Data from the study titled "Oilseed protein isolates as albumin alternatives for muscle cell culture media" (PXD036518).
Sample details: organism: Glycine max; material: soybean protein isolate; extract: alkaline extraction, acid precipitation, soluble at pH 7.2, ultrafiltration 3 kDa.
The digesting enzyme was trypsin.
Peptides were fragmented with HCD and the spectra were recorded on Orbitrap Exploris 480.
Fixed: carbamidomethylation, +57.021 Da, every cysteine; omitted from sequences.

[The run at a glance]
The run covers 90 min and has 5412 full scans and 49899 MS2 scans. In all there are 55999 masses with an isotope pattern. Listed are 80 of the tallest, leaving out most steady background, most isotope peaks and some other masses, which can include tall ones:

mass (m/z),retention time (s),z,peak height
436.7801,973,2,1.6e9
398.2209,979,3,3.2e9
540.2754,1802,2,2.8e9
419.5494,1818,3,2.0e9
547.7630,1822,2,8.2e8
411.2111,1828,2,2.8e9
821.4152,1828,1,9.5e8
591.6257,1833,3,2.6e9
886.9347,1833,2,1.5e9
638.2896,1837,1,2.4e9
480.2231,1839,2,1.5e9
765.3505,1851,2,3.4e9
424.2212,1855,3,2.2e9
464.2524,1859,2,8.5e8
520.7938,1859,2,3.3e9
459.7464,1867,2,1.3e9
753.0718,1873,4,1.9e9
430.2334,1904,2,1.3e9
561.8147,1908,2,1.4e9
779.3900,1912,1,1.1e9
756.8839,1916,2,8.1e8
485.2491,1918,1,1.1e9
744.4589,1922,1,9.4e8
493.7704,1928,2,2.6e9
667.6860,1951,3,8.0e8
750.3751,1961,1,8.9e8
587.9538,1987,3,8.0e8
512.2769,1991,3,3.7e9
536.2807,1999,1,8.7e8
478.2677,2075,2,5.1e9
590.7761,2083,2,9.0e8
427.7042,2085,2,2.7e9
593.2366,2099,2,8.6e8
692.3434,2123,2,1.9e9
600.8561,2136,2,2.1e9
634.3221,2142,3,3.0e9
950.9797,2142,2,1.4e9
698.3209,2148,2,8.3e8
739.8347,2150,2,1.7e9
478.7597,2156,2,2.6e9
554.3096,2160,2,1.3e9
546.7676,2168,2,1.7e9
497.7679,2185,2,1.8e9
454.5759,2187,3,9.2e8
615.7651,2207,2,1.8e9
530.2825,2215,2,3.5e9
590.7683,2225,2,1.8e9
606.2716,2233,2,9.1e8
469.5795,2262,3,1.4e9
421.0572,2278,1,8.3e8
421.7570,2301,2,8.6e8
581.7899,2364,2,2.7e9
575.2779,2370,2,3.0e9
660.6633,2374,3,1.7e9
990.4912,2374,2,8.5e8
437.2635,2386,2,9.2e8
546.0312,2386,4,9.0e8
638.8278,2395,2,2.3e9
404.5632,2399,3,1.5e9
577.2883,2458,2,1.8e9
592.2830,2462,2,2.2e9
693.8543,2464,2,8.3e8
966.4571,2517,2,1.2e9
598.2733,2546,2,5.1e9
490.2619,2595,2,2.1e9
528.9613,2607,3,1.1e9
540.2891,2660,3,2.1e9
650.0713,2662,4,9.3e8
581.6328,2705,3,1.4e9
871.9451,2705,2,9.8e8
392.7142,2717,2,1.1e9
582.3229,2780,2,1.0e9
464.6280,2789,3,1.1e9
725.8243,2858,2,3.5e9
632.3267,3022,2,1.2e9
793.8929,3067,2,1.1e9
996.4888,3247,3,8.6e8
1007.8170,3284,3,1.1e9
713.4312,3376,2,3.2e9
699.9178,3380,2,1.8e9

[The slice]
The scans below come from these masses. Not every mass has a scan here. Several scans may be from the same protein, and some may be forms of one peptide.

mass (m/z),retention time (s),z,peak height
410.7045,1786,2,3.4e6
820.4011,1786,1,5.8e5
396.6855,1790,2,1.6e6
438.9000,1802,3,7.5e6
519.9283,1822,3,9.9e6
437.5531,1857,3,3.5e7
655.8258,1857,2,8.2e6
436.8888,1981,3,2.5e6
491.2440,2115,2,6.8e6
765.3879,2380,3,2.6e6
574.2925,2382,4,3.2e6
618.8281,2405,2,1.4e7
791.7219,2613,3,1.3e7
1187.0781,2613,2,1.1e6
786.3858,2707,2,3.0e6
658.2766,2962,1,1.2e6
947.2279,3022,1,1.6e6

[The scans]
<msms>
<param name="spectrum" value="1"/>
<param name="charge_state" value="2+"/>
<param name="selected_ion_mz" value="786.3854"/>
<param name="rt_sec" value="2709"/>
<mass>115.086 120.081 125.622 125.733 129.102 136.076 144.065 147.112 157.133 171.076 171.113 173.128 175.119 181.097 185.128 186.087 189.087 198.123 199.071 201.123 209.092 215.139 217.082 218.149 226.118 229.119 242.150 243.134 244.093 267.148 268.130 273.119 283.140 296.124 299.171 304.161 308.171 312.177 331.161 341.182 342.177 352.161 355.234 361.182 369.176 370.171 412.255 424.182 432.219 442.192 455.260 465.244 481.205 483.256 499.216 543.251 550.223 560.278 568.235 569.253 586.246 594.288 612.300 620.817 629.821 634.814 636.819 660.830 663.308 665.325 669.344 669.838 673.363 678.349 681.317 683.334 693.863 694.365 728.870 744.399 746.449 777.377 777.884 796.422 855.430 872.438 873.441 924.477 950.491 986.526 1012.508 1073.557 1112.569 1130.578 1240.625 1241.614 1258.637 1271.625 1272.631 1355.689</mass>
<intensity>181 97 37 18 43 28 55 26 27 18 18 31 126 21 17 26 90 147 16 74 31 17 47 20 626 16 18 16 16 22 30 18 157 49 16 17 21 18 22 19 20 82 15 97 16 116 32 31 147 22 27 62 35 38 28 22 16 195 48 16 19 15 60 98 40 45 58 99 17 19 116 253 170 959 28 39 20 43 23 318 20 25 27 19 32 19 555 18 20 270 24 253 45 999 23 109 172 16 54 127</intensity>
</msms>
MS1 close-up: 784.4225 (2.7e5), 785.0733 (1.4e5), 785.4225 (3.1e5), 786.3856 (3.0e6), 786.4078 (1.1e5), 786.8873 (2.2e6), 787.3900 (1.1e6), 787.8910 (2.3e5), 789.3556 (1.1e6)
Marked peaks:
* 175.119 = y1
* 304.161 = y2
* 361.182 = y3
* 432.219 = y4
* 560.278 = y5
* 673.363 = y6
* 744.399 = y7
* 873.441 = y8
* 986.526 = y9
* 1073.557 = y10
* 1130.578 = y11
* 1258.637 = y12
* 629.821 = y12²⁺
* 1355.689 = y13
* 678.349 = y13²⁺
* 728.870 = y14²⁺
* 217.082 = b2
* 442.192 = b4
* 499.216 = b5
* 586.246 = b6
* 543.251 = y5-NH3
* 855.430 = y8-H2O
* 1112.569 = y11-H2O
* 1240.625 = y12-H2O
* 1241.614 = y12-NH3
* 620.817 = y12-H2O²⁺
* 669.344 = y13-H2O²⁺
* 669.838 = y13-NH3²⁺
* 199.071 = b2-H2O
* 296.124 = b3-H2O
* 424.182 = b4-H2O
* 481.205 = b5-H2O
* 568.235 = b6-H2O
* 681.317 = b7-H2O
* 189.087 = a2
* 777.377 = parent-H2O²⁺
* 157.133 = int. AL-CO
* 173.128 = int. SI-CO
* 185.128 = int. AL
* 186.087 = int. QG
* 198.123 = int. PQ-CO
* 201.123 = int. SI
* 215.139 = int. IE-CO
* 226.118 = int. PQ
* 242.150 = int. LQ
* 243.134 = int. IE
* 273.119 = int. QGS
* 283.140 = int. PQG
* 370.171 = int. PQGS
* 483.256 = int. PQGSI
* 612.300 = int. PQGSIE
* 777.884 = parent-H2O²⁺ isotope
Best candidate: DTPQGSIEALQAGER
Confidence in the match: almost certain
Could also be: none

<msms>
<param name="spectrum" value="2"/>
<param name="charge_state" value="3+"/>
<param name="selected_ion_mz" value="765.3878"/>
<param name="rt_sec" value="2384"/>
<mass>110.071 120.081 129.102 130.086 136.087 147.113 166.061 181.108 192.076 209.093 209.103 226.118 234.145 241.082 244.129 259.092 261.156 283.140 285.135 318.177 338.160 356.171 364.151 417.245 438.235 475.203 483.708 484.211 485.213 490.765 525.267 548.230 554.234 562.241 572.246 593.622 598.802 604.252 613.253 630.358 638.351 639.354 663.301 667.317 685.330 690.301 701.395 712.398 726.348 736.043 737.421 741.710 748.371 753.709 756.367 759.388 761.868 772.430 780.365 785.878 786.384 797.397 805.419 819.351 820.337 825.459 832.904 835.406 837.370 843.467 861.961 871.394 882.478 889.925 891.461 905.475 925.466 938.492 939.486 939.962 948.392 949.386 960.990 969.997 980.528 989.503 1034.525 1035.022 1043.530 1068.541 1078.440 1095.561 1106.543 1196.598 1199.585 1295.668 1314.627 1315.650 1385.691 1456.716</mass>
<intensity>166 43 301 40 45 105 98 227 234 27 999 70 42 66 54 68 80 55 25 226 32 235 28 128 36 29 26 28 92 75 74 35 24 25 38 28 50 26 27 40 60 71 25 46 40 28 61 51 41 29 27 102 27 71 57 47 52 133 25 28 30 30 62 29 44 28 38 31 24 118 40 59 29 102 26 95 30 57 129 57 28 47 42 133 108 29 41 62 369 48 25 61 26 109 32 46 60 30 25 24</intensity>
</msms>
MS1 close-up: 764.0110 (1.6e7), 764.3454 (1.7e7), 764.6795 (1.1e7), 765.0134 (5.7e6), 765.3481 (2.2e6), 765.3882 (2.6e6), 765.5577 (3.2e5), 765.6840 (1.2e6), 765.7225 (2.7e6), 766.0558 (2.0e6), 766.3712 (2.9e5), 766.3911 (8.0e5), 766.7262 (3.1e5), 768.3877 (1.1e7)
Marked peaks:
* 147.113 = y1
* 261.156 = y2
* 318.177 = y3
* 417.245 = y4
* 630.358 = y6
* 701.395 = y7
* 772.430 = y8
* 843.467 = y9
* 980.528 = y10
* 490.765 = y10²⁺
* 1095.561 = y11
* 1196.598 = y12
* 598.802 = y12²⁺
* 1295.668 = y13
* 805.419 = y16²⁺
* 861.961 = y17²⁺
* 905.475 = y18²⁺
* 969.997 = y19²⁺
* 1043.530 = y20²⁺
* 741.710 = y21³⁺
* 209.103 = b2
* 356.171 = b3
* 485.213 = b4
* 572.246 = b5
* 685.330 = b6
* 756.367 = b7
* 871.394 = b8
* 1314.627 = b12
* 726.348 = b13²⁺
* 761.868 = b14²⁺
* 832.904 = b16²⁺
* 889.925 = b17²⁺
* 129.102 = y1-H2O
* 130.086 = y1-NH3
* 244.129 = y2-NH3
* 960.990 = y19-H2O²⁺
* 1034.525 = y20-H2O²⁺
* 1035.022 = y20-NH3²⁺
* 338.160 = b3-H2O
* 554.234 = b5-H2O
* 667.317 = b6-H2O
* 181.108 = a2
* 759.388 = parent-H2O³⁺
* 285.135 = int. HF
* 364.151 = int. FES
* 110.071 = immonium H
* 120.081 = immonium F
Best candidate: AHFESLADKVTDHAAANVVGNK
Confidence in the match: almost certain
Could also be: none

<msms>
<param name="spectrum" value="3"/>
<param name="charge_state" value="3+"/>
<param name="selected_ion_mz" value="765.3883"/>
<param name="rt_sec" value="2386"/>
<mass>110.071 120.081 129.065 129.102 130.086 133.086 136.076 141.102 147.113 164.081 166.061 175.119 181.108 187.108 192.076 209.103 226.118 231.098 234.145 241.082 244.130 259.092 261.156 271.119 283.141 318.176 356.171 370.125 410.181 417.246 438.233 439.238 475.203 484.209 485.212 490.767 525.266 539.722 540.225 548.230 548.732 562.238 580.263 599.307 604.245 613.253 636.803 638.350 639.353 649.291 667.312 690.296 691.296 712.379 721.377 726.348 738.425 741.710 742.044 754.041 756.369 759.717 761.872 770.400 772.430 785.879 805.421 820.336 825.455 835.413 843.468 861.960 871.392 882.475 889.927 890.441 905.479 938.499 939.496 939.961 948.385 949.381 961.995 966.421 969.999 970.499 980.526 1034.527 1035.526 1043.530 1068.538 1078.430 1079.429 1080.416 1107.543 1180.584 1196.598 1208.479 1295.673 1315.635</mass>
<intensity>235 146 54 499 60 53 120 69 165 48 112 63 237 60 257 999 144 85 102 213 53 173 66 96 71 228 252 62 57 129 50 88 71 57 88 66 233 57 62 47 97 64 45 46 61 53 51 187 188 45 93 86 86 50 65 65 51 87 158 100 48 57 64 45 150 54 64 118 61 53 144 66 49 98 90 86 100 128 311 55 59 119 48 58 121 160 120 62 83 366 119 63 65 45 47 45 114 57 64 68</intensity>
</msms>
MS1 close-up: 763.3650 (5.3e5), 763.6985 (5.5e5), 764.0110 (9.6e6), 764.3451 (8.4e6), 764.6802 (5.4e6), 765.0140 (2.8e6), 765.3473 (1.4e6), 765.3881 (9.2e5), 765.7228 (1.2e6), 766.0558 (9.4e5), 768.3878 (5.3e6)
Same precursor as scan 2 and at about the same time. Recurring here: scan 2's y12, y13, y16²⁺, y17²⁺, y18²⁺, y19²⁺, y20²⁺ and y21³⁺.
Marked peaks:
* 147.113 = y1
* 261.156 = y2
* 318.176 = y3
* 417.246 = y4
* 772.430 = y8
* 843.468 = y9
* 980.526 = y10
* 490.767 = y10²⁺
* 1196.598 = y12
* 1295.673 = y13
* 712.379 = y14²⁺
* 805.421 = y16²⁺
* 861.960 = y17²⁺
* 905.479 = y18²⁺
* 969.999 = y19²⁺
* 1043.530 = y20²⁺
* 741.710 = y21³⁺
* 209.103 = b2
* 356.171 = b3
* 485.212 = b4
* 756.369 = b7
* 871.392 = b8
* 726.348 = b13²⁺
* 761.872 = b14²⁺
* 889.927 = b17²⁺
* 129.102 = y1-H2O
* 130.086 = y1-NH3
* 244.130 = y2-NH3
* 1034.527 = y20-H2O²⁺
* 667.312 = b6-H2O
* 181.108 = a2
* 759.717 = parent-NH3³⁺
* 110.071 = immonium H
* 120.081 = immonium F
* 742.044 = y21³⁺ isotope
* 970.499 = y19²⁺ isotope
Best candidate: AHFESLADKVTDHAAANVVGNK
Confidence in the match: almost certain
Could also be: none

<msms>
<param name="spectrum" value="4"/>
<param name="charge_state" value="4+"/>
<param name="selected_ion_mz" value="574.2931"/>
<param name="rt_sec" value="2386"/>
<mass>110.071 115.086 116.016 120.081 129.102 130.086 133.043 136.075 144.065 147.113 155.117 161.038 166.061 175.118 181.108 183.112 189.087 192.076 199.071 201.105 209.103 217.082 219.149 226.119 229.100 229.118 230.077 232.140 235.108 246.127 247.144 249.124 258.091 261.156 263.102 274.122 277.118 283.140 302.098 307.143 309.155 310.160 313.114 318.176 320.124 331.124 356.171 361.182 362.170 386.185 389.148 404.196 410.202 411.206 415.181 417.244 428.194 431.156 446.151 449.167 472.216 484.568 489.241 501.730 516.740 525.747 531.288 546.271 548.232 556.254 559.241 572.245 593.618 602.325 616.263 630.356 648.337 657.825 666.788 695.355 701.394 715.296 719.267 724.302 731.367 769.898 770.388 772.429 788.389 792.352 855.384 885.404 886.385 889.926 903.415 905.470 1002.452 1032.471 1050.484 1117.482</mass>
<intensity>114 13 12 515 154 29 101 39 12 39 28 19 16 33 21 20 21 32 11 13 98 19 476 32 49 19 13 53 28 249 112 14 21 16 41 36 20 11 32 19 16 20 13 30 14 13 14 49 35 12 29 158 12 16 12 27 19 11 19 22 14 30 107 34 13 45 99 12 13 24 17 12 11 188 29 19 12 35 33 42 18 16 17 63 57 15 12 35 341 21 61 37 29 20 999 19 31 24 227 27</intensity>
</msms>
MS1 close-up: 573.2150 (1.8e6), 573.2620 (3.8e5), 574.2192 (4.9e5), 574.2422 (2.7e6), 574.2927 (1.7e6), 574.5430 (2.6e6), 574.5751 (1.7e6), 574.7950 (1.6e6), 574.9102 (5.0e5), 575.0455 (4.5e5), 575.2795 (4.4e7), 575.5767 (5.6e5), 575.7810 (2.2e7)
The same neutral mass as scan 3, at another charge and at about the same time. Recurring here: that scan's b3, b17²⁺, y1, y2, y3, y4, y8 and y18²⁺.
Marked peaks:
* 147.113 = y1
* 261.156 = y2
* 318.176 = y3
* 417.244 = y4
* 630.356 = y6
* 701.394 = y7
* 772.429 = y8
* 648.337 = y13²⁺
* 769.898 = y15²⁺
* 905.470 = y18²⁺
* 209.103 = b2
* 356.171 = b3
* 572.245 = b5
* 657.825 = b12²⁺
* 484.568 = b13³⁺
* 889.926 = b17²⁺
* 593.618 = b17³⁺
* 129.102 = y1-H2O
* 130.086 = y1-NH3
* 181.108 = a2
* 110.071 = immonium H
* 120.081 = immonium F
Best candidate: AHFESLADKVTDHAAANVVGNK
Confidence in the match: almost certain
Could also be: none

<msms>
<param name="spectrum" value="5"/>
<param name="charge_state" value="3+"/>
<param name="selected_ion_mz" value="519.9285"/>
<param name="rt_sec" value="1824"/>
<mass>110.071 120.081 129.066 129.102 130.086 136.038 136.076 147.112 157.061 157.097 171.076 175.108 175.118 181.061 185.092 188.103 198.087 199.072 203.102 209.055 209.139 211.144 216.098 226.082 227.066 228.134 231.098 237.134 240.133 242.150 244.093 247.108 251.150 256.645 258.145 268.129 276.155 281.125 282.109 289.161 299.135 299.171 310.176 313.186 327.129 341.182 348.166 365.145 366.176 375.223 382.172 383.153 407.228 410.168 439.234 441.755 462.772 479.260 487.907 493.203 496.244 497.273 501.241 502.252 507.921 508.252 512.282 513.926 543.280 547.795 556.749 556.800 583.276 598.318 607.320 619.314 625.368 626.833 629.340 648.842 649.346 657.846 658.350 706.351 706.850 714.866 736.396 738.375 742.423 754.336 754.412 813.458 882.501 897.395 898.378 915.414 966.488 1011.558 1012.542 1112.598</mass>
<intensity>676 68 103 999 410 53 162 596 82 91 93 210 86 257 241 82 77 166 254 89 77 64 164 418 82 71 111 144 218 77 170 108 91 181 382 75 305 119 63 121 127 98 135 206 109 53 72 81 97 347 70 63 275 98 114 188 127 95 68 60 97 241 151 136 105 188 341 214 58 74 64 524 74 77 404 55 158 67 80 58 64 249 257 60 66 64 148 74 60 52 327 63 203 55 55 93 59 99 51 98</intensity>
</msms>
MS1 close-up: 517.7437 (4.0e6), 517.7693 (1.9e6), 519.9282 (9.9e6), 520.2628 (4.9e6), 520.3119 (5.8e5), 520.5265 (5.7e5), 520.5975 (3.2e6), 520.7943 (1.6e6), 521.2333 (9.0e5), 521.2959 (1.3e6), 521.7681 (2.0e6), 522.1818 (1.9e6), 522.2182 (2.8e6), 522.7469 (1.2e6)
Marked peaks:
* 147.112 = y1
* 276.155 = y2
* 375.223 = y3
* 512.282 = y4
* 256.645 = y4²⁺
* 625.368 = y5
* 313.186 = y5²⁺
* 754.412 = y6
* 882.501 = y7
* 441.755 = y7²⁺
* 1011.558 = y8
* 1112.598 = y9
* 556.800 = y9²⁺
* 607.320 = y10²⁺
* 657.846 = y11²⁺
* 714.866 = y12²⁺
* 244.093 = b2
* 129.102 = y1-H2O
* 130.086 = y1-NH3
* 258.145 = y2-H2O
* 736.396 = y6-H2O
* 497.273 = y8-H2O²⁺
* 547.795 = y9-H2O²⁺
* 598.318 = y10-H2O²⁺
* 648.842 = y11-H2O²⁺
* 226.082 = b2-H2O
* 227.066 = b2-NH3
* 327.129 = b3-H2O
* 915.414 = b8-H2O
* 583.276 = b10-H2O²⁺
* 216.098 = a2
* 513.926 = parent-H2O³⁺
* 175.108 = int. TT-CO
* 185.092 = int. TT-H2O
* 203.102 = int. TT
* 209.139 = int. HV-CO
* 231.098 = int. TE
* 237.134 = int. HV
* 251.150 = int. IH
* 348.166 = int. HVE-H2O
* 366.176 = int. HVE
* 479.260 = int. EIHV
* 110.071 = immonium H
* 649.346 = y11-H2O²⁺ isotope
* 658.350 = y11²⁺ isotope
Best candidate: ENTTTEKEIHVEK
Confidence in the match: almost certain
Could also be: none
Probable co-eluting peptide: LNALKPDNR (2+), giving y1 175.118, b2 228.134, y2 289.161, b3 299.171, y4 501.241, y5 629.340, y6 742.423, y7 813.458

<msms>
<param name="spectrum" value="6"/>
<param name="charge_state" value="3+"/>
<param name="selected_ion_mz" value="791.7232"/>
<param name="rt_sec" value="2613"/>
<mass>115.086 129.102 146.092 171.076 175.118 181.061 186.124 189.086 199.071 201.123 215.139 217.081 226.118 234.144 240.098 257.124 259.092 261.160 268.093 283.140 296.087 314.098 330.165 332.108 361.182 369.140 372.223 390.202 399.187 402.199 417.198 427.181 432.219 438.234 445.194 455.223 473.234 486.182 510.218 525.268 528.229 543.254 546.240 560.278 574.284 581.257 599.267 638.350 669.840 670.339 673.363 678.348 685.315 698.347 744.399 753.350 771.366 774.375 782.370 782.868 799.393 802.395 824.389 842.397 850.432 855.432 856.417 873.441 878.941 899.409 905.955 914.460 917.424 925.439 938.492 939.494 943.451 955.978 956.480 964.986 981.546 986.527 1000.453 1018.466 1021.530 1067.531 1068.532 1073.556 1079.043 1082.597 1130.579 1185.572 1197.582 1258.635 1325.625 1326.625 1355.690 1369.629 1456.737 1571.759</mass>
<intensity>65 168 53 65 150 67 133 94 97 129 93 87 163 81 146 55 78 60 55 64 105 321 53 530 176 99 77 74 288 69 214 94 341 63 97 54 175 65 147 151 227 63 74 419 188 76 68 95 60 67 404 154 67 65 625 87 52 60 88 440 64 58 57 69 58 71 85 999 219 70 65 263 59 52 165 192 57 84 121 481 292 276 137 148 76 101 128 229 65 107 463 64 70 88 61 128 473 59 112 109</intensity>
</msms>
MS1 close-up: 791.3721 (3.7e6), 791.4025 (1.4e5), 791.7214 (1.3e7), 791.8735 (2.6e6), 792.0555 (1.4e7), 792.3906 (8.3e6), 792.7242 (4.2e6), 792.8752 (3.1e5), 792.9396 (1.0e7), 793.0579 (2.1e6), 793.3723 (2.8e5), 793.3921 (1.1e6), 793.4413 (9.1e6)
Compared with scan 1, the neutral mass is about 801.39 Da heavier. Shared peaks include that scan's y7, y8, y9, y10, y11, y12, y13 and y13²⁺. Shifted by that mass: that scan's b2 to 1018.466 (b10 here).
Marked peaks:
* 175.118 = y1
* 361.182 = y3
* 432.219 = y4
* 560.278 = y5
* 673.363 = y6
* 744.399 = y7
* 873.441 = y8
* 986.527 = y9
* 1073.556 = y10
* 1130.579 = y11
* 1258.635 = y12
* 1355.690 = y13
* 678.348 = y13²⁺
* 1456.737 = y14
* 1571.759 = y15
* 850.432 = y16²⁺
* 878.941 = y17²⁺
* 914.460 = y18²⁺
* 964.986 = y19²⁺
* 1021.530 = y20²⁺
* 1079.043 = y21²⁺
* 217.081 = b2
* 332.108 = b3
* 445.194 = b4
* 546.240 = b5
* 802.395 = b8
* 917.424 = b9
* 1018.466 = b10
* 543.254 = y5-NH3
* 855.432 = y8-H2O
* 856.417 = y8-NH3
* 669.840 = y13-NH3²⁺
* 905.955 = y18-NH3²⁺
* 955.978 = y19-H2O²⁺
* 956.480 = y19-NH3²⁺
* 199.071 = b2-H2O
* 314.098 = b3-H2O
* 427.181 = b4-H2O
* 528.229 = b5-H2O
* 599.267 = b6-H2O
* 899.409 = b9-H2O
* 1000.453 = b10-H2O
* 1369.629 = b14-H2O
* 685.315 = b14-H2O²⁺
* 189.086 = a2
* 417.198 = a4
* 186.124 = int. GK
* 201.123 = int. SI
* 215.139 = int. IT
* 226.118 = int. PQ
* 283.140 = int. PQG
* 330.165 = int. DIT
* 402.199 = int. GKDT
* 670.339 = y13-NH3²⁺ isotope
Best candidate: ESDITAGKDTPQGSIEALQAGER
Confidence in the match: almost certain
Could also be: none
Probable co-eluting peptide: QQEEEGGSVLSGFSK (2+), giving y2 234.144, b2 257.124, y4 438.234, y5 525.268, y6 638.350, y10 938.492, y11 1067.531, y13 1325.625

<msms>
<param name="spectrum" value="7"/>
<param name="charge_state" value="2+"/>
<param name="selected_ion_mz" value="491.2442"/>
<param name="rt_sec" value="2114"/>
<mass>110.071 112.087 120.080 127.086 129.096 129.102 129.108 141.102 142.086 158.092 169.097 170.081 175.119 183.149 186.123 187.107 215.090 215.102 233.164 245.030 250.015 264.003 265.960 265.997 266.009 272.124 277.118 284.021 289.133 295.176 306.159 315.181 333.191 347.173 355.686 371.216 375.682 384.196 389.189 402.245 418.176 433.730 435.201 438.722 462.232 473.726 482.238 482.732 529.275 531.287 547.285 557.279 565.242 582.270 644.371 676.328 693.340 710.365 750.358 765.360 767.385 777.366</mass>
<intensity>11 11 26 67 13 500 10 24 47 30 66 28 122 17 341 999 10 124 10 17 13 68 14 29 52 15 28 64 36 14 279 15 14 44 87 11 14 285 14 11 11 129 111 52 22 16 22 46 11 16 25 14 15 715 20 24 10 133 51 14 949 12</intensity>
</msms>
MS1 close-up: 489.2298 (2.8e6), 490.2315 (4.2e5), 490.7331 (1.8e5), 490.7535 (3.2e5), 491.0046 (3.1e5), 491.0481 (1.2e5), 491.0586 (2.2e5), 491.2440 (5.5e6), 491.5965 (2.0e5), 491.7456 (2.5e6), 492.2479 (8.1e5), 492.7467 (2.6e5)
Marked peaks:
* 175.119 = y1
* 306.159 = y2
* 435.201 = y3
* 582.270 = y4
* 710.365 = y5
* 355.686 = y5²⁺
* 767.385 = y6
* 384.196 = y6²⁺
* 433.730 = y7²⁺
* 215.102 = b2
* 272.124 = b3
* 547.285 = b5
* 676.328 = b6
* 158.092 = y1-NH3
* 289.133 = y2-NH3
* 418.176 = y3-NH3
* 565.242 = y4-NH3
* 693.340 = y5-NH3
* 347.173 = y5-NH3²⁺
* 750.358 = y6-NH3
* 375.682 = y6-NH3²⁺
* 529.275 = b5-H2O
* 187.107 = a2
* 482.238 = parent-H2O²⁺
* 482.732 = parent-NH3²⁺
* 186.123 = int. GK
* 277.118 = int. FE
* 333.191 = int. GKF
* 462.232 = int. GKFE
* 112.087 = immonium R-NH3
* 120.080 = immonium F
Best candidate: DVGKFEMR
Confidence in the match: almost certain
Could also be: none

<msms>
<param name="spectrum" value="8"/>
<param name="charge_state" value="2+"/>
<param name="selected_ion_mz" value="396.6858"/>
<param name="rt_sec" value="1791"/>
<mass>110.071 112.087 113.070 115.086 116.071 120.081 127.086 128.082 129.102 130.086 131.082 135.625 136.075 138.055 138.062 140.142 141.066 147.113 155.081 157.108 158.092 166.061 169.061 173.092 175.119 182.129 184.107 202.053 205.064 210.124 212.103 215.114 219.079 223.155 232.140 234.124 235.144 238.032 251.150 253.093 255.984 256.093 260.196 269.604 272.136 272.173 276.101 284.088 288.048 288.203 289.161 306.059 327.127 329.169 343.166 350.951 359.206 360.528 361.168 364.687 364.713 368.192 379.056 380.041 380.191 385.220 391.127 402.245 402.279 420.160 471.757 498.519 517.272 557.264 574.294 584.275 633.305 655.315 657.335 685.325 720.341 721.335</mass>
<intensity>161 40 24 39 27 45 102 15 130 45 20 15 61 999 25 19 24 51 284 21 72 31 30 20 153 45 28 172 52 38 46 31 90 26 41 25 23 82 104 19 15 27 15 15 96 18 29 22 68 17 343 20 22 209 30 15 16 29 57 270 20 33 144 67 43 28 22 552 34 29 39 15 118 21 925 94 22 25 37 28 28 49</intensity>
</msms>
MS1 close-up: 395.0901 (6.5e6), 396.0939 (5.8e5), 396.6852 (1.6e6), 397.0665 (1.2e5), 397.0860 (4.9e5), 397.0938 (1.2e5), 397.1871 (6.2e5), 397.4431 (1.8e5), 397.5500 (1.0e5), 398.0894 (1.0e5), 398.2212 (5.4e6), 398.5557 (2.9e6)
Marked peaks:
* 175.119 = y1
* 232.140 = y2
* 289.161 = y3
* 402.245 = y4
* 517.272 = y5
* 574.294 = y6
* 721.335 = y7
* 361.168 = y7²⁺
* 219.079 = b2
* 276.101 = b3
* 391.127 = b4
* 157.108 = y1-H2O
* 158.092 = y1-NH3
* 215.114 = y2-NH3
* 272.136 = y3-NH3
* 385.220 = y4-NH3
* 557.264 = y6-NH3
* 657.335 = y7-CH4SO
* 329.169 = y7-CH4SO²⁺
* 155.081 = b2-CH4SO
* 212.103 = b3-CH4SO
* 327.127 = b4-CH4SO
* 364.687 = parent-CH4SO²⁺
* 112.087 = immonium R-NH3
Best candidate: AM[Oxidation]GDIGGR
Confidence in the match: almost certain
Could also be: none

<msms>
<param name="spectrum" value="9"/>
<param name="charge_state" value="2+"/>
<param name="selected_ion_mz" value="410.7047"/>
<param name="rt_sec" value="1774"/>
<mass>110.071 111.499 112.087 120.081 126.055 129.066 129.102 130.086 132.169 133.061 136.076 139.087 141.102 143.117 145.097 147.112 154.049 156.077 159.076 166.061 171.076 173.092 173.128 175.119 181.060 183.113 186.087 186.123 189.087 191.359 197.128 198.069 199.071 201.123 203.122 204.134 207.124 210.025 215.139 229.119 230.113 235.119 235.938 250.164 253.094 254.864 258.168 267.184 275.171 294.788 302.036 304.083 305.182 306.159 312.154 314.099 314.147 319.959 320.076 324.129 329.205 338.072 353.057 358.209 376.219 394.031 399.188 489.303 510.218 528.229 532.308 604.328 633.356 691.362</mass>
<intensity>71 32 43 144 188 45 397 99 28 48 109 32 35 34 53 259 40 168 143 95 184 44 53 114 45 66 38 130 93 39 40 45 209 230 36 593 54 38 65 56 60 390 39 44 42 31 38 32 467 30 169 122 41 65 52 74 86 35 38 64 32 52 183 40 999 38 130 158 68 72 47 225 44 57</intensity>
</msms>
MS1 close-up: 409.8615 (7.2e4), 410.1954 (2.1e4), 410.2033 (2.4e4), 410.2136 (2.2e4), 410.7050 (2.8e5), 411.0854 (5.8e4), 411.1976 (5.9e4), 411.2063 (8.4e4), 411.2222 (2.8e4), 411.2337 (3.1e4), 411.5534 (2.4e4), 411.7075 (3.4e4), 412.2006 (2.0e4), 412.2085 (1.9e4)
Marked peaks:
* 147.112 = y1
* 204.134 = y2
* 275.171 = y3
* 376.219 = y4
* 489.303 = y5
* 604.328 = y6
* 691.362 = y7
* 129.102 = y1-H2O
* 130.086 = y1-NH3
* 186.123 = y2-H2O
* 358.209 = y4-H2O
* 199.071 = b2-H2O
* 314.099 = b3-H2O
* 528.229 = b5-H2O
* 189.087 = a2
* 129.066 = int. AG
* 145.097 = int. TA-CO
* 173.092 = int. TA
* 197.128 = int. IT-H2O
* 201.123 = int. DI-CO
* 215.139 = int. IT
* 229.119 = int. DI
* 230.113 = int. TAG
Best candidate: ESDITAGK
Confidence in the match: almost certain
Could also be: none

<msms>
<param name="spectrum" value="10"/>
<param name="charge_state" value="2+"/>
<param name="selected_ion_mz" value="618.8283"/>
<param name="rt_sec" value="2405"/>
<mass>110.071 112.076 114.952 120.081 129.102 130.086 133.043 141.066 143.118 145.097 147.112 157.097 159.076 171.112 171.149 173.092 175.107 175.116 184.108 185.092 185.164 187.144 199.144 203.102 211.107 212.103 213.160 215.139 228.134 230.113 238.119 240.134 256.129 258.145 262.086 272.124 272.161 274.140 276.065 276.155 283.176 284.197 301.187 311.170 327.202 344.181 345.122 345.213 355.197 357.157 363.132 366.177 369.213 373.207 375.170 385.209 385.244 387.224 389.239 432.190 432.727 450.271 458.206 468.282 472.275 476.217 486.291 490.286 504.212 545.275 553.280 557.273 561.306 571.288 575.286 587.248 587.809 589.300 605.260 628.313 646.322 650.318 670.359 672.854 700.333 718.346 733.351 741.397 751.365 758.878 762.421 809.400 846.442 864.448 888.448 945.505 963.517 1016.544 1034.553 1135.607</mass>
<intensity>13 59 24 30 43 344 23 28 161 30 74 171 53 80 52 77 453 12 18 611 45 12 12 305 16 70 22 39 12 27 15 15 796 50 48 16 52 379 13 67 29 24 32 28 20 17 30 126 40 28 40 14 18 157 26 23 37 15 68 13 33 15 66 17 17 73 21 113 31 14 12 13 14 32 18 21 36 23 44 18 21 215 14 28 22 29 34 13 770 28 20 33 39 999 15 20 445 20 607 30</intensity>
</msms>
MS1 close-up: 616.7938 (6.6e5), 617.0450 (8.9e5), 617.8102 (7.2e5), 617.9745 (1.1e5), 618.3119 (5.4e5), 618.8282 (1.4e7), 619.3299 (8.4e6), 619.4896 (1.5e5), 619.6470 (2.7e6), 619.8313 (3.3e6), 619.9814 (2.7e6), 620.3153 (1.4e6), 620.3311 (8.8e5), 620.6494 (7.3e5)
Marked peaks:
* 147.112 = y1
* 276.155 = y2
* 389.239 = y3
* 490.286 = y4
* 650.318 = y5
* 751.365 = y6
* 864.448 = y7
* 432.727 = y7²⁺
* 963.517 = y8
* 1034.553 = y9
* 1135.607 = y10
* 203.102 = b2
* 274.140 = b3
* 373.207 = b4
* 486.291 = b5
* 129.102 = y1-H2O
* 130.086 = y1-NH3
* 258.145 = y2-H2O
* 472.275 = y4-H2O
* 733.351 = y6-H2O
* 846.442 = y7-H2O
* 945.505 = y8-H2O
* 1016.544 = y9-H2O
* 185.092 = b2-H2O
* 256.129 = b3-H2O
* 355.197 = b4-H2O
* 468.282 = b5-H2O
* 175.107 = a2
* 345.213 = a4
* 143.118 = int. AV-CO
* 145.097 = int. TA-CO
* 171.112 = int. AV
* 173.092 = int. TA
* 185.164 = int. VI-CO
* 187.144 = int. IT-CO
* 213.160 = int. VI
* 215.139 = int. IT
* 262.086 = int. TC
* 272.161 = int. TAV
* 284.197 = int. AVI
* 344.181 = int. TLE
* 345.122 = int. TCT-H2O
* 357.157 = int. ITC-H2O
* 363.132 = int. TCT
* 375.170 = int. ITC
* 385.244 = int. TAVI
* 476.217 = int. ITCT
* 504.212 = int. CTLE
* 133.043 = immonium C(cam)
Best candidate: TTAVITCTLEK
Confidence in the match: almost certain
Could also be: none

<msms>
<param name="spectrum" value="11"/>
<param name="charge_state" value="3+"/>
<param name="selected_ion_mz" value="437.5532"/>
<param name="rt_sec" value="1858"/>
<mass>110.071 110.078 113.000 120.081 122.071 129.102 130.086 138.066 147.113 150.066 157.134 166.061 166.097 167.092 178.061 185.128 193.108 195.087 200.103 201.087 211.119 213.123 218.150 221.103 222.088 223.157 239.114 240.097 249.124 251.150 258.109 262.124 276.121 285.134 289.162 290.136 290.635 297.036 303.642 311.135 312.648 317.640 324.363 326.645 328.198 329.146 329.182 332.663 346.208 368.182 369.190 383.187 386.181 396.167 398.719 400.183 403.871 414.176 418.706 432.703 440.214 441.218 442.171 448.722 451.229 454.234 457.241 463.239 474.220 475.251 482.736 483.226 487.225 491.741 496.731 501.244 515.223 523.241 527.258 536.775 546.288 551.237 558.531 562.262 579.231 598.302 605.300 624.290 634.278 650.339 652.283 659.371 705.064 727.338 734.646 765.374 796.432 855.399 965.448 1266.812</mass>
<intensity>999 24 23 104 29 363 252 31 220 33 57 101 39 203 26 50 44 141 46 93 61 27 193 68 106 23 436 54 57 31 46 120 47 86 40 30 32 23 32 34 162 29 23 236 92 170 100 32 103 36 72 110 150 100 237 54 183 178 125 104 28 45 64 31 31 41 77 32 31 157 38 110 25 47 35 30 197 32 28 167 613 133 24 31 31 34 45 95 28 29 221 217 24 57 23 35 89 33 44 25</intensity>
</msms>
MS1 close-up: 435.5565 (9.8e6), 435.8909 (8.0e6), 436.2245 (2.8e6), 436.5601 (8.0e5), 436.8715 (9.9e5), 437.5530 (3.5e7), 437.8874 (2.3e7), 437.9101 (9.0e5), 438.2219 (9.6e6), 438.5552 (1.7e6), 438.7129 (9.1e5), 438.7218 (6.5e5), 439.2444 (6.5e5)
Marked peaks:
* 147.113 = y1
* 218.150 = y2
* 346.208 = y3
* 475.251 = y4
* 546.288 = y5
* 659.371 = y6
* 796.432 = y7
* 398.719 = y7²⁺
* 463.239 = y8²⁺
* 536.775 = y9²⁺
* 605.300 = y10²⁺
* 403.871 = y10³⁺
* 239.114 = b2
* 386.181 = b3
* 515.223 = b4
* 652.283 = b5
* 326.645 = b5²⁺
* 765.374 = b6
* 383.187 = b6²⁺
* 418.706 = b7²⁺
* 965.448 = b8
* 483.226 = b8²⁺
* 129.102 = y1-H2O
* 130.086 = y1-NH3
* 328.198 = y3-H2O
* 329.182 = y3-NH3
* 457.241 = y4-H2O
* 454.234 = y8-H2O²⁺
* 221.103 = b2-H2O
* 634.278 = b5-H2O
* 317.640 = b5-H2O²⁺
* 474.220 = b8-H2O²⁺
* 211.119 = a2
* 624.290 = a5
* 157.134 = int. LA-CO
* 185.128 = int. LA
* 200.103 = int. QA
* 201.087 = int. AE
* 223.157 = int. HL-CO
* 240.097 = int. EQ-H2O
* 251.150 = int. HL
* 258.109 = int. EQ
* 285.134 = int. HF
* 311.135 = int. AEQ-H2O
* 329.146 = int. AEQ
* 396.167 = int. HFE-H2O
* 400.183 = int. AEQA
* 414.176 = int. HFE
* 451.229 = int. EHLA
* 527.258 = int. FEHL
* 551.237 = int. HFEH
* 110.071 = immonium H
* 120.081 = immonium F
Best candidate: THFEHLAEQAK
Confidence in the match: almost certain
Could also be: none

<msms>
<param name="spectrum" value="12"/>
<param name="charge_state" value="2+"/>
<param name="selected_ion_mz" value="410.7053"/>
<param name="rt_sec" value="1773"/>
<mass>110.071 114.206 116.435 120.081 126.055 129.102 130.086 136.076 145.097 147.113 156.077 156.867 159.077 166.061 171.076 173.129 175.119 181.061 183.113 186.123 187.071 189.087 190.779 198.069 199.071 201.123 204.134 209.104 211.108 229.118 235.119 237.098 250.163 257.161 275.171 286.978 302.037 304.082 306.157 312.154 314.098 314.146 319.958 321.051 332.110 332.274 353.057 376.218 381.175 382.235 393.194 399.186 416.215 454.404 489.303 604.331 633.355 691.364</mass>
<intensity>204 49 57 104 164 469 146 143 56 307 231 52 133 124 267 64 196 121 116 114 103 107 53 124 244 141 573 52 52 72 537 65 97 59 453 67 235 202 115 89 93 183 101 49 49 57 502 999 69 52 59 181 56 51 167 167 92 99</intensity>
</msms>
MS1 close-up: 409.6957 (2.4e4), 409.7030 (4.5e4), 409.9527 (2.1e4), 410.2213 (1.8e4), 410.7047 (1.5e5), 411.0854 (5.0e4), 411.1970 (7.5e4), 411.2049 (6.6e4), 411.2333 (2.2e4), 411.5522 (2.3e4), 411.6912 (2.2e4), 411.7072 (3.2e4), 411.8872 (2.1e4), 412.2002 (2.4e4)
The same precursor as scan 9 and at about the same time. Recurring here: that scan's y1, y2, y3, y4, y5, y6 and y7.
Marked peaks:
* 147.113 = y1
* 204.134 = y2
* 275.171 = y3
* 376.218 = y4
* 489.303 = y5
* 604.331 = y6
* 691.364 = y7
* 332.110 = b3
* 129.102 = y1-H2O
* 130.086 = y1-NH3
* 186.123 = y2-H2O
* 257.161 = y3-H2O
* 199.071 = b2-H2O
* 314.098 = b3-H2O
* 189.087 = a2
Best candidate: ESDITAGK
Confidence in the match: almost certain
Could also be: none

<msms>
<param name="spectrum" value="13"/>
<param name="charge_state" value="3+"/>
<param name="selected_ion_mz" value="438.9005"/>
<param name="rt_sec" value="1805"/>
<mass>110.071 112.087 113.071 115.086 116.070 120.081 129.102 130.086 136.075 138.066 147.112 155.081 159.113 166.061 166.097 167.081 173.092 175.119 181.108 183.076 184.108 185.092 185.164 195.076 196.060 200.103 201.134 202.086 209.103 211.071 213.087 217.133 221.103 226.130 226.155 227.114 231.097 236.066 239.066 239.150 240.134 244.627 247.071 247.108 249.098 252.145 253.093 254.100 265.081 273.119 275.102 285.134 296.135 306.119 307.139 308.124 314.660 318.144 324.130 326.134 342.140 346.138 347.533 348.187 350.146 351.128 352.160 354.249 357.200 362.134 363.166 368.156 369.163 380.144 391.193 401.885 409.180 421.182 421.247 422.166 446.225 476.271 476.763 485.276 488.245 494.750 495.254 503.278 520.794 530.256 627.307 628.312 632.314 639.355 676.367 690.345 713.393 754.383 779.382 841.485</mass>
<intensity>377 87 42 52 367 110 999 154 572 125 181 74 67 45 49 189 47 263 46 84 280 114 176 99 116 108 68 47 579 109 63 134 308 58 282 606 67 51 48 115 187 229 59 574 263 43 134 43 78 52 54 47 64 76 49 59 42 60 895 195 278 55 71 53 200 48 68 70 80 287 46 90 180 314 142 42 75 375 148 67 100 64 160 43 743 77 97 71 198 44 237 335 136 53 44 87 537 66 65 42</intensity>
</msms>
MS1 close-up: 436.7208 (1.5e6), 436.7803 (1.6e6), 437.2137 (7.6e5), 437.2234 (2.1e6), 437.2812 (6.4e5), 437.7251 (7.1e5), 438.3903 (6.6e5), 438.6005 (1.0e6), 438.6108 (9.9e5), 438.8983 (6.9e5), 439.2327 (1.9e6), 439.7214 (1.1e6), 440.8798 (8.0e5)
Marked peaks:
* 175.119 = y1
* 391.193 = y3
* 488.245 = y4
* 244.627 = y4²⁺
* 713.393 = y6
* 357.200 = y6²⁺
* 841.485 = y7
* 421.247 = y7²⁺
* 485.276 = y8²⁺
* 520.794 = y9²⁺
* 347.533 = y9³⁺
* 401.885 = y10³⁺
* 275.102 = b2
* 346.138 = b3
* 476.271 = y8-H2O²⁺
* 476.763 = y8-NH3²⁺
* 247.108 = a2
* 318.144 = a3
* 354.249 = int. KPK
* 363.166 = int. YAQ
* 112.087 = immonium R-NH3
* 136.075 = immonium Y
Best candidate: [Gln->pyro-Glu]-QYAQKPKPSER
Confidence in the match: highly likely
Could also be: none

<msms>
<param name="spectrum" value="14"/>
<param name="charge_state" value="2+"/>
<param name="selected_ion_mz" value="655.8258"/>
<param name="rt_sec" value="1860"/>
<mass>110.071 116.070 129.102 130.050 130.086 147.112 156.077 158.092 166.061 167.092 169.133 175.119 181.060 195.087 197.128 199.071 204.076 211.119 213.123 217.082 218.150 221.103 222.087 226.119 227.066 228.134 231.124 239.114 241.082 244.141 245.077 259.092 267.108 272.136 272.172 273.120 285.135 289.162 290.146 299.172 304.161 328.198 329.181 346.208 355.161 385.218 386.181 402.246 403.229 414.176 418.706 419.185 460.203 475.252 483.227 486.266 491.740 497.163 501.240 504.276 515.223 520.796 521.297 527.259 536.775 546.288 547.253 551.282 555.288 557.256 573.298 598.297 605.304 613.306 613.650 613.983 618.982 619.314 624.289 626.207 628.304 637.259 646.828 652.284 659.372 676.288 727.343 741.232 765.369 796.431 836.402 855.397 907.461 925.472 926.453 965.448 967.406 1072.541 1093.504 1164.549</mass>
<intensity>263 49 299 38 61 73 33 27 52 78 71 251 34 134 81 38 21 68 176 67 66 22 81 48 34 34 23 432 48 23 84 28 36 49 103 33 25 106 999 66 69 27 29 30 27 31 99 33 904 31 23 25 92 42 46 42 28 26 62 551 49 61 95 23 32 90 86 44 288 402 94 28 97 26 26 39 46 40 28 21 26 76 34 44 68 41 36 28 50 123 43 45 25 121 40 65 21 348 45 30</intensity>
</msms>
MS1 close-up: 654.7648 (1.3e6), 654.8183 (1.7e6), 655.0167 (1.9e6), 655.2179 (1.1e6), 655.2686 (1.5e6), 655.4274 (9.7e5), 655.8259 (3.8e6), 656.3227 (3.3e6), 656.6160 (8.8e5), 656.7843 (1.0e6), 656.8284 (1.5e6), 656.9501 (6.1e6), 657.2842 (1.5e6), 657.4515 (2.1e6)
The same neutral mass as scan 11, at another charge and at about the same time. Recurring here: that scan's y2, y3, y4, y5, y6, y7, y9²⁺ and y10²⁺.
Marked peaks:
* 147.112 = y1
* 218.150 = y2
* 346.208 = y3
* 475.252 = y4
* 546.288 = y5
* 659.372 = y6
* 796.431 = y7
* 925.472 = y8
* 1072.541 = y9
* 536.775 = y9²⁺
* 605.304 = y10²⁺
* 239.114 = b2
* 386.181 = b3
* 515.223 = b4
* 652.284 = b5
* 765.369 = b6
* 836.402 = b7
* 418.706 = b7²⁺
* 965.448 = b8
* 483.227 = b8²⁺
* 1093.504 = b9
* 547.253 = b9²⁺
* 1164.549 = b10
* 129.102 = y1-H2O
* 130.086 = y1-NH3
* 328.198 = y3-H2O
* 329.181 = y3-NH3
* 907.461 = y8-H2O
* 221.103 = b2-H2O
* 211.119 = a2
* 624.289 = a5
* 646.828 = parent-H2O²⁺
* 414.176 = int. HFE
* 527.259 = int. FEHL
* 110.071 = immonium H
Best candidate: THFEHLAEQAK
Confidence in the match: almost certain
Could also be: none

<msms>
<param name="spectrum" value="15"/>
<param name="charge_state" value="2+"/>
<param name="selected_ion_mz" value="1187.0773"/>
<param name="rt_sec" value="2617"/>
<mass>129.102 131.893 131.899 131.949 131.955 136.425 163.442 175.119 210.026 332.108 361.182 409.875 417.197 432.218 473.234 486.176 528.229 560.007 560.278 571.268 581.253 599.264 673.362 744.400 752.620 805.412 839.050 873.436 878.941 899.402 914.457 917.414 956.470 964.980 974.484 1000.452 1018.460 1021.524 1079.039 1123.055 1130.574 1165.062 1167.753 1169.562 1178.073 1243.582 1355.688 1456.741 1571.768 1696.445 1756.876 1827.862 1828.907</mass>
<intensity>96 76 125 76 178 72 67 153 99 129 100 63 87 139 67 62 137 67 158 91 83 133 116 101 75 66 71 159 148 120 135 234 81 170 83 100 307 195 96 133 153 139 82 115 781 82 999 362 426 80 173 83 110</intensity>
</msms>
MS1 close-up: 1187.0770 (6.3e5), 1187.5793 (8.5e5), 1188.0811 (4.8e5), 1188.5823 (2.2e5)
The same neutral mass as scan 6, in a different charge state and at about the same time. Shared peaks include scan 6's y13, y14, y15, y17²⁺, y18²⁺, y19²⁺, y20²⁺ and y21²⁺.
Marked peaks:
* 175.119 = y1
* 361.182 = y3
* 432.218 = y4
* 560.278 = y5
* 673.362 = y6
* 744.400 = y7
* 873.436 = y8
* 1130.574 = y11
* 1355.688 = y13
* 1456.741 = y14
* 1571.768 = y15
* 1756.876 = y17
* 878.941 = y17²⁺
* 914.457 = y18²⁺
* 964.980 = y19²⁺
* 1021.524 = y20²⁺
* 1079.039 = y21²⁺
* 332.108 = b3
* 917.414 = b9
* 1018.460 = b10
* 1243.582 = b12
* 956.470 = y19-NH3²⁺
* 528.229 = b5-H2O
* 599.264 = b6-H2O
* 899.402 = b9-H2O
* 1000.452 = b10-H2O
* 1178.073 = parent-H2O²⁺
* 417.197 = int. SDIT
Best candidate: ESDITAGKDTPQGSIEALQAGER
Confidence in the match: almost certain
Could also be: none

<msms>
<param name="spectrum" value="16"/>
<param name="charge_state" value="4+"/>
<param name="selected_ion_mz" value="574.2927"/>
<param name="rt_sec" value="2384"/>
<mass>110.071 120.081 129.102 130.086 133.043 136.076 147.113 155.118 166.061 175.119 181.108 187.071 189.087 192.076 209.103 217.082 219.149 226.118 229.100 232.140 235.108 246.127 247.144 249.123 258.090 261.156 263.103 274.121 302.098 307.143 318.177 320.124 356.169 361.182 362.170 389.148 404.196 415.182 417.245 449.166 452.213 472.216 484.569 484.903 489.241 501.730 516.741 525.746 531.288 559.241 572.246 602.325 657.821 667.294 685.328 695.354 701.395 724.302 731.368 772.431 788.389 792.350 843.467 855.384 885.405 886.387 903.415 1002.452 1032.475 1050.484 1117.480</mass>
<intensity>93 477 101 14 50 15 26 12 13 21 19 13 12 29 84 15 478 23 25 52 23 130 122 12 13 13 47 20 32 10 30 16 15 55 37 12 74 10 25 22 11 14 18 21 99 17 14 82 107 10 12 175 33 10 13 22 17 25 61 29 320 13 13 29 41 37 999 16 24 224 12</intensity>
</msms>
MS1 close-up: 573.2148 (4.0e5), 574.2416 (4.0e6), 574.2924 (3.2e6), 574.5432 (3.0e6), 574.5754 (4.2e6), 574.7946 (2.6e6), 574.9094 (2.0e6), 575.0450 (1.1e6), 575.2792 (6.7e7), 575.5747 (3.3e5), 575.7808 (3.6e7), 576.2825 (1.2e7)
Same neutral mass as scan 2, at another charge and at about the same time. The peaks in common include scan 2's b6, y1, y2, y3, y4, y7, y8 and y9.
Marked peaks:
* 147.113 = y1
* 261.156 = y2
* 318.177 = y3
* 417.245 = y4
* 701.395 = y7
* 772.431 = y8
* 843.467 = y9
* 209.103 = b2
* 356.169 = b3
* 572.246 = b5
* 685.328 = b6
* 657.821 = b12²⁺
* 484.569 = b13³⁺
* 129.102 = y1-H2O
* 130.086 = y1-NH3
* 181.108 = a2
* 110.071 = immonium H
* 120.081 = immonium F
* 484.903 = b13³⁺ isotope
Best candidate: AHFESLADKVTDHAAANVVGNK
Confidence in the match: almost certain
Could also be: none

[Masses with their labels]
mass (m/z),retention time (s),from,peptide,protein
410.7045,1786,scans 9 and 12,ESDITAGK,SBP65
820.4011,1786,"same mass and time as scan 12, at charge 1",ESDITAGK,SBP65
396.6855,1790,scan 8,AM[Oxidation]GDIGGR,SBP65
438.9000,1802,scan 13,[Gln->pyro-Glu]-QYAQKPKPSER,a variant or close relative of SBP65
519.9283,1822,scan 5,ENTTTEKEIHVEK,SBP65
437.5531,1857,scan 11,THFEHLAEQAK,SBP65
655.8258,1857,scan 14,THFEHLAEQAK,SBP65
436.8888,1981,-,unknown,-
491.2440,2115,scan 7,DVGKFEMR,SBP65
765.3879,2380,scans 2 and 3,AHFESLADKVTDHAAANVVGNK,SBP65
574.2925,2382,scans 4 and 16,AHFESLADKVTDHAAANVVGNK,SBP65
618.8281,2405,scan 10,TTAVITCTLEK,SBP65
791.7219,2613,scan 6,ESDITAGKDTPQGSIEALQAGER,SBP65
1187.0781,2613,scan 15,ESDITAGKDTPQGSIEALQAGER,SBP65
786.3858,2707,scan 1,DTPQGSIEALQAGER,SBP65
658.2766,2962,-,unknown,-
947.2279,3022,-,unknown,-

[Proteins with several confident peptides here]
- Scans 1, 2, 3, 4, 5, 6, 7, 8, 9, 10, 11, 12, 13, 14, 15 and 16: 10 peptides of Seed biotin-containing protein SBP65 (SBP65, Q39846) or of its close relatives.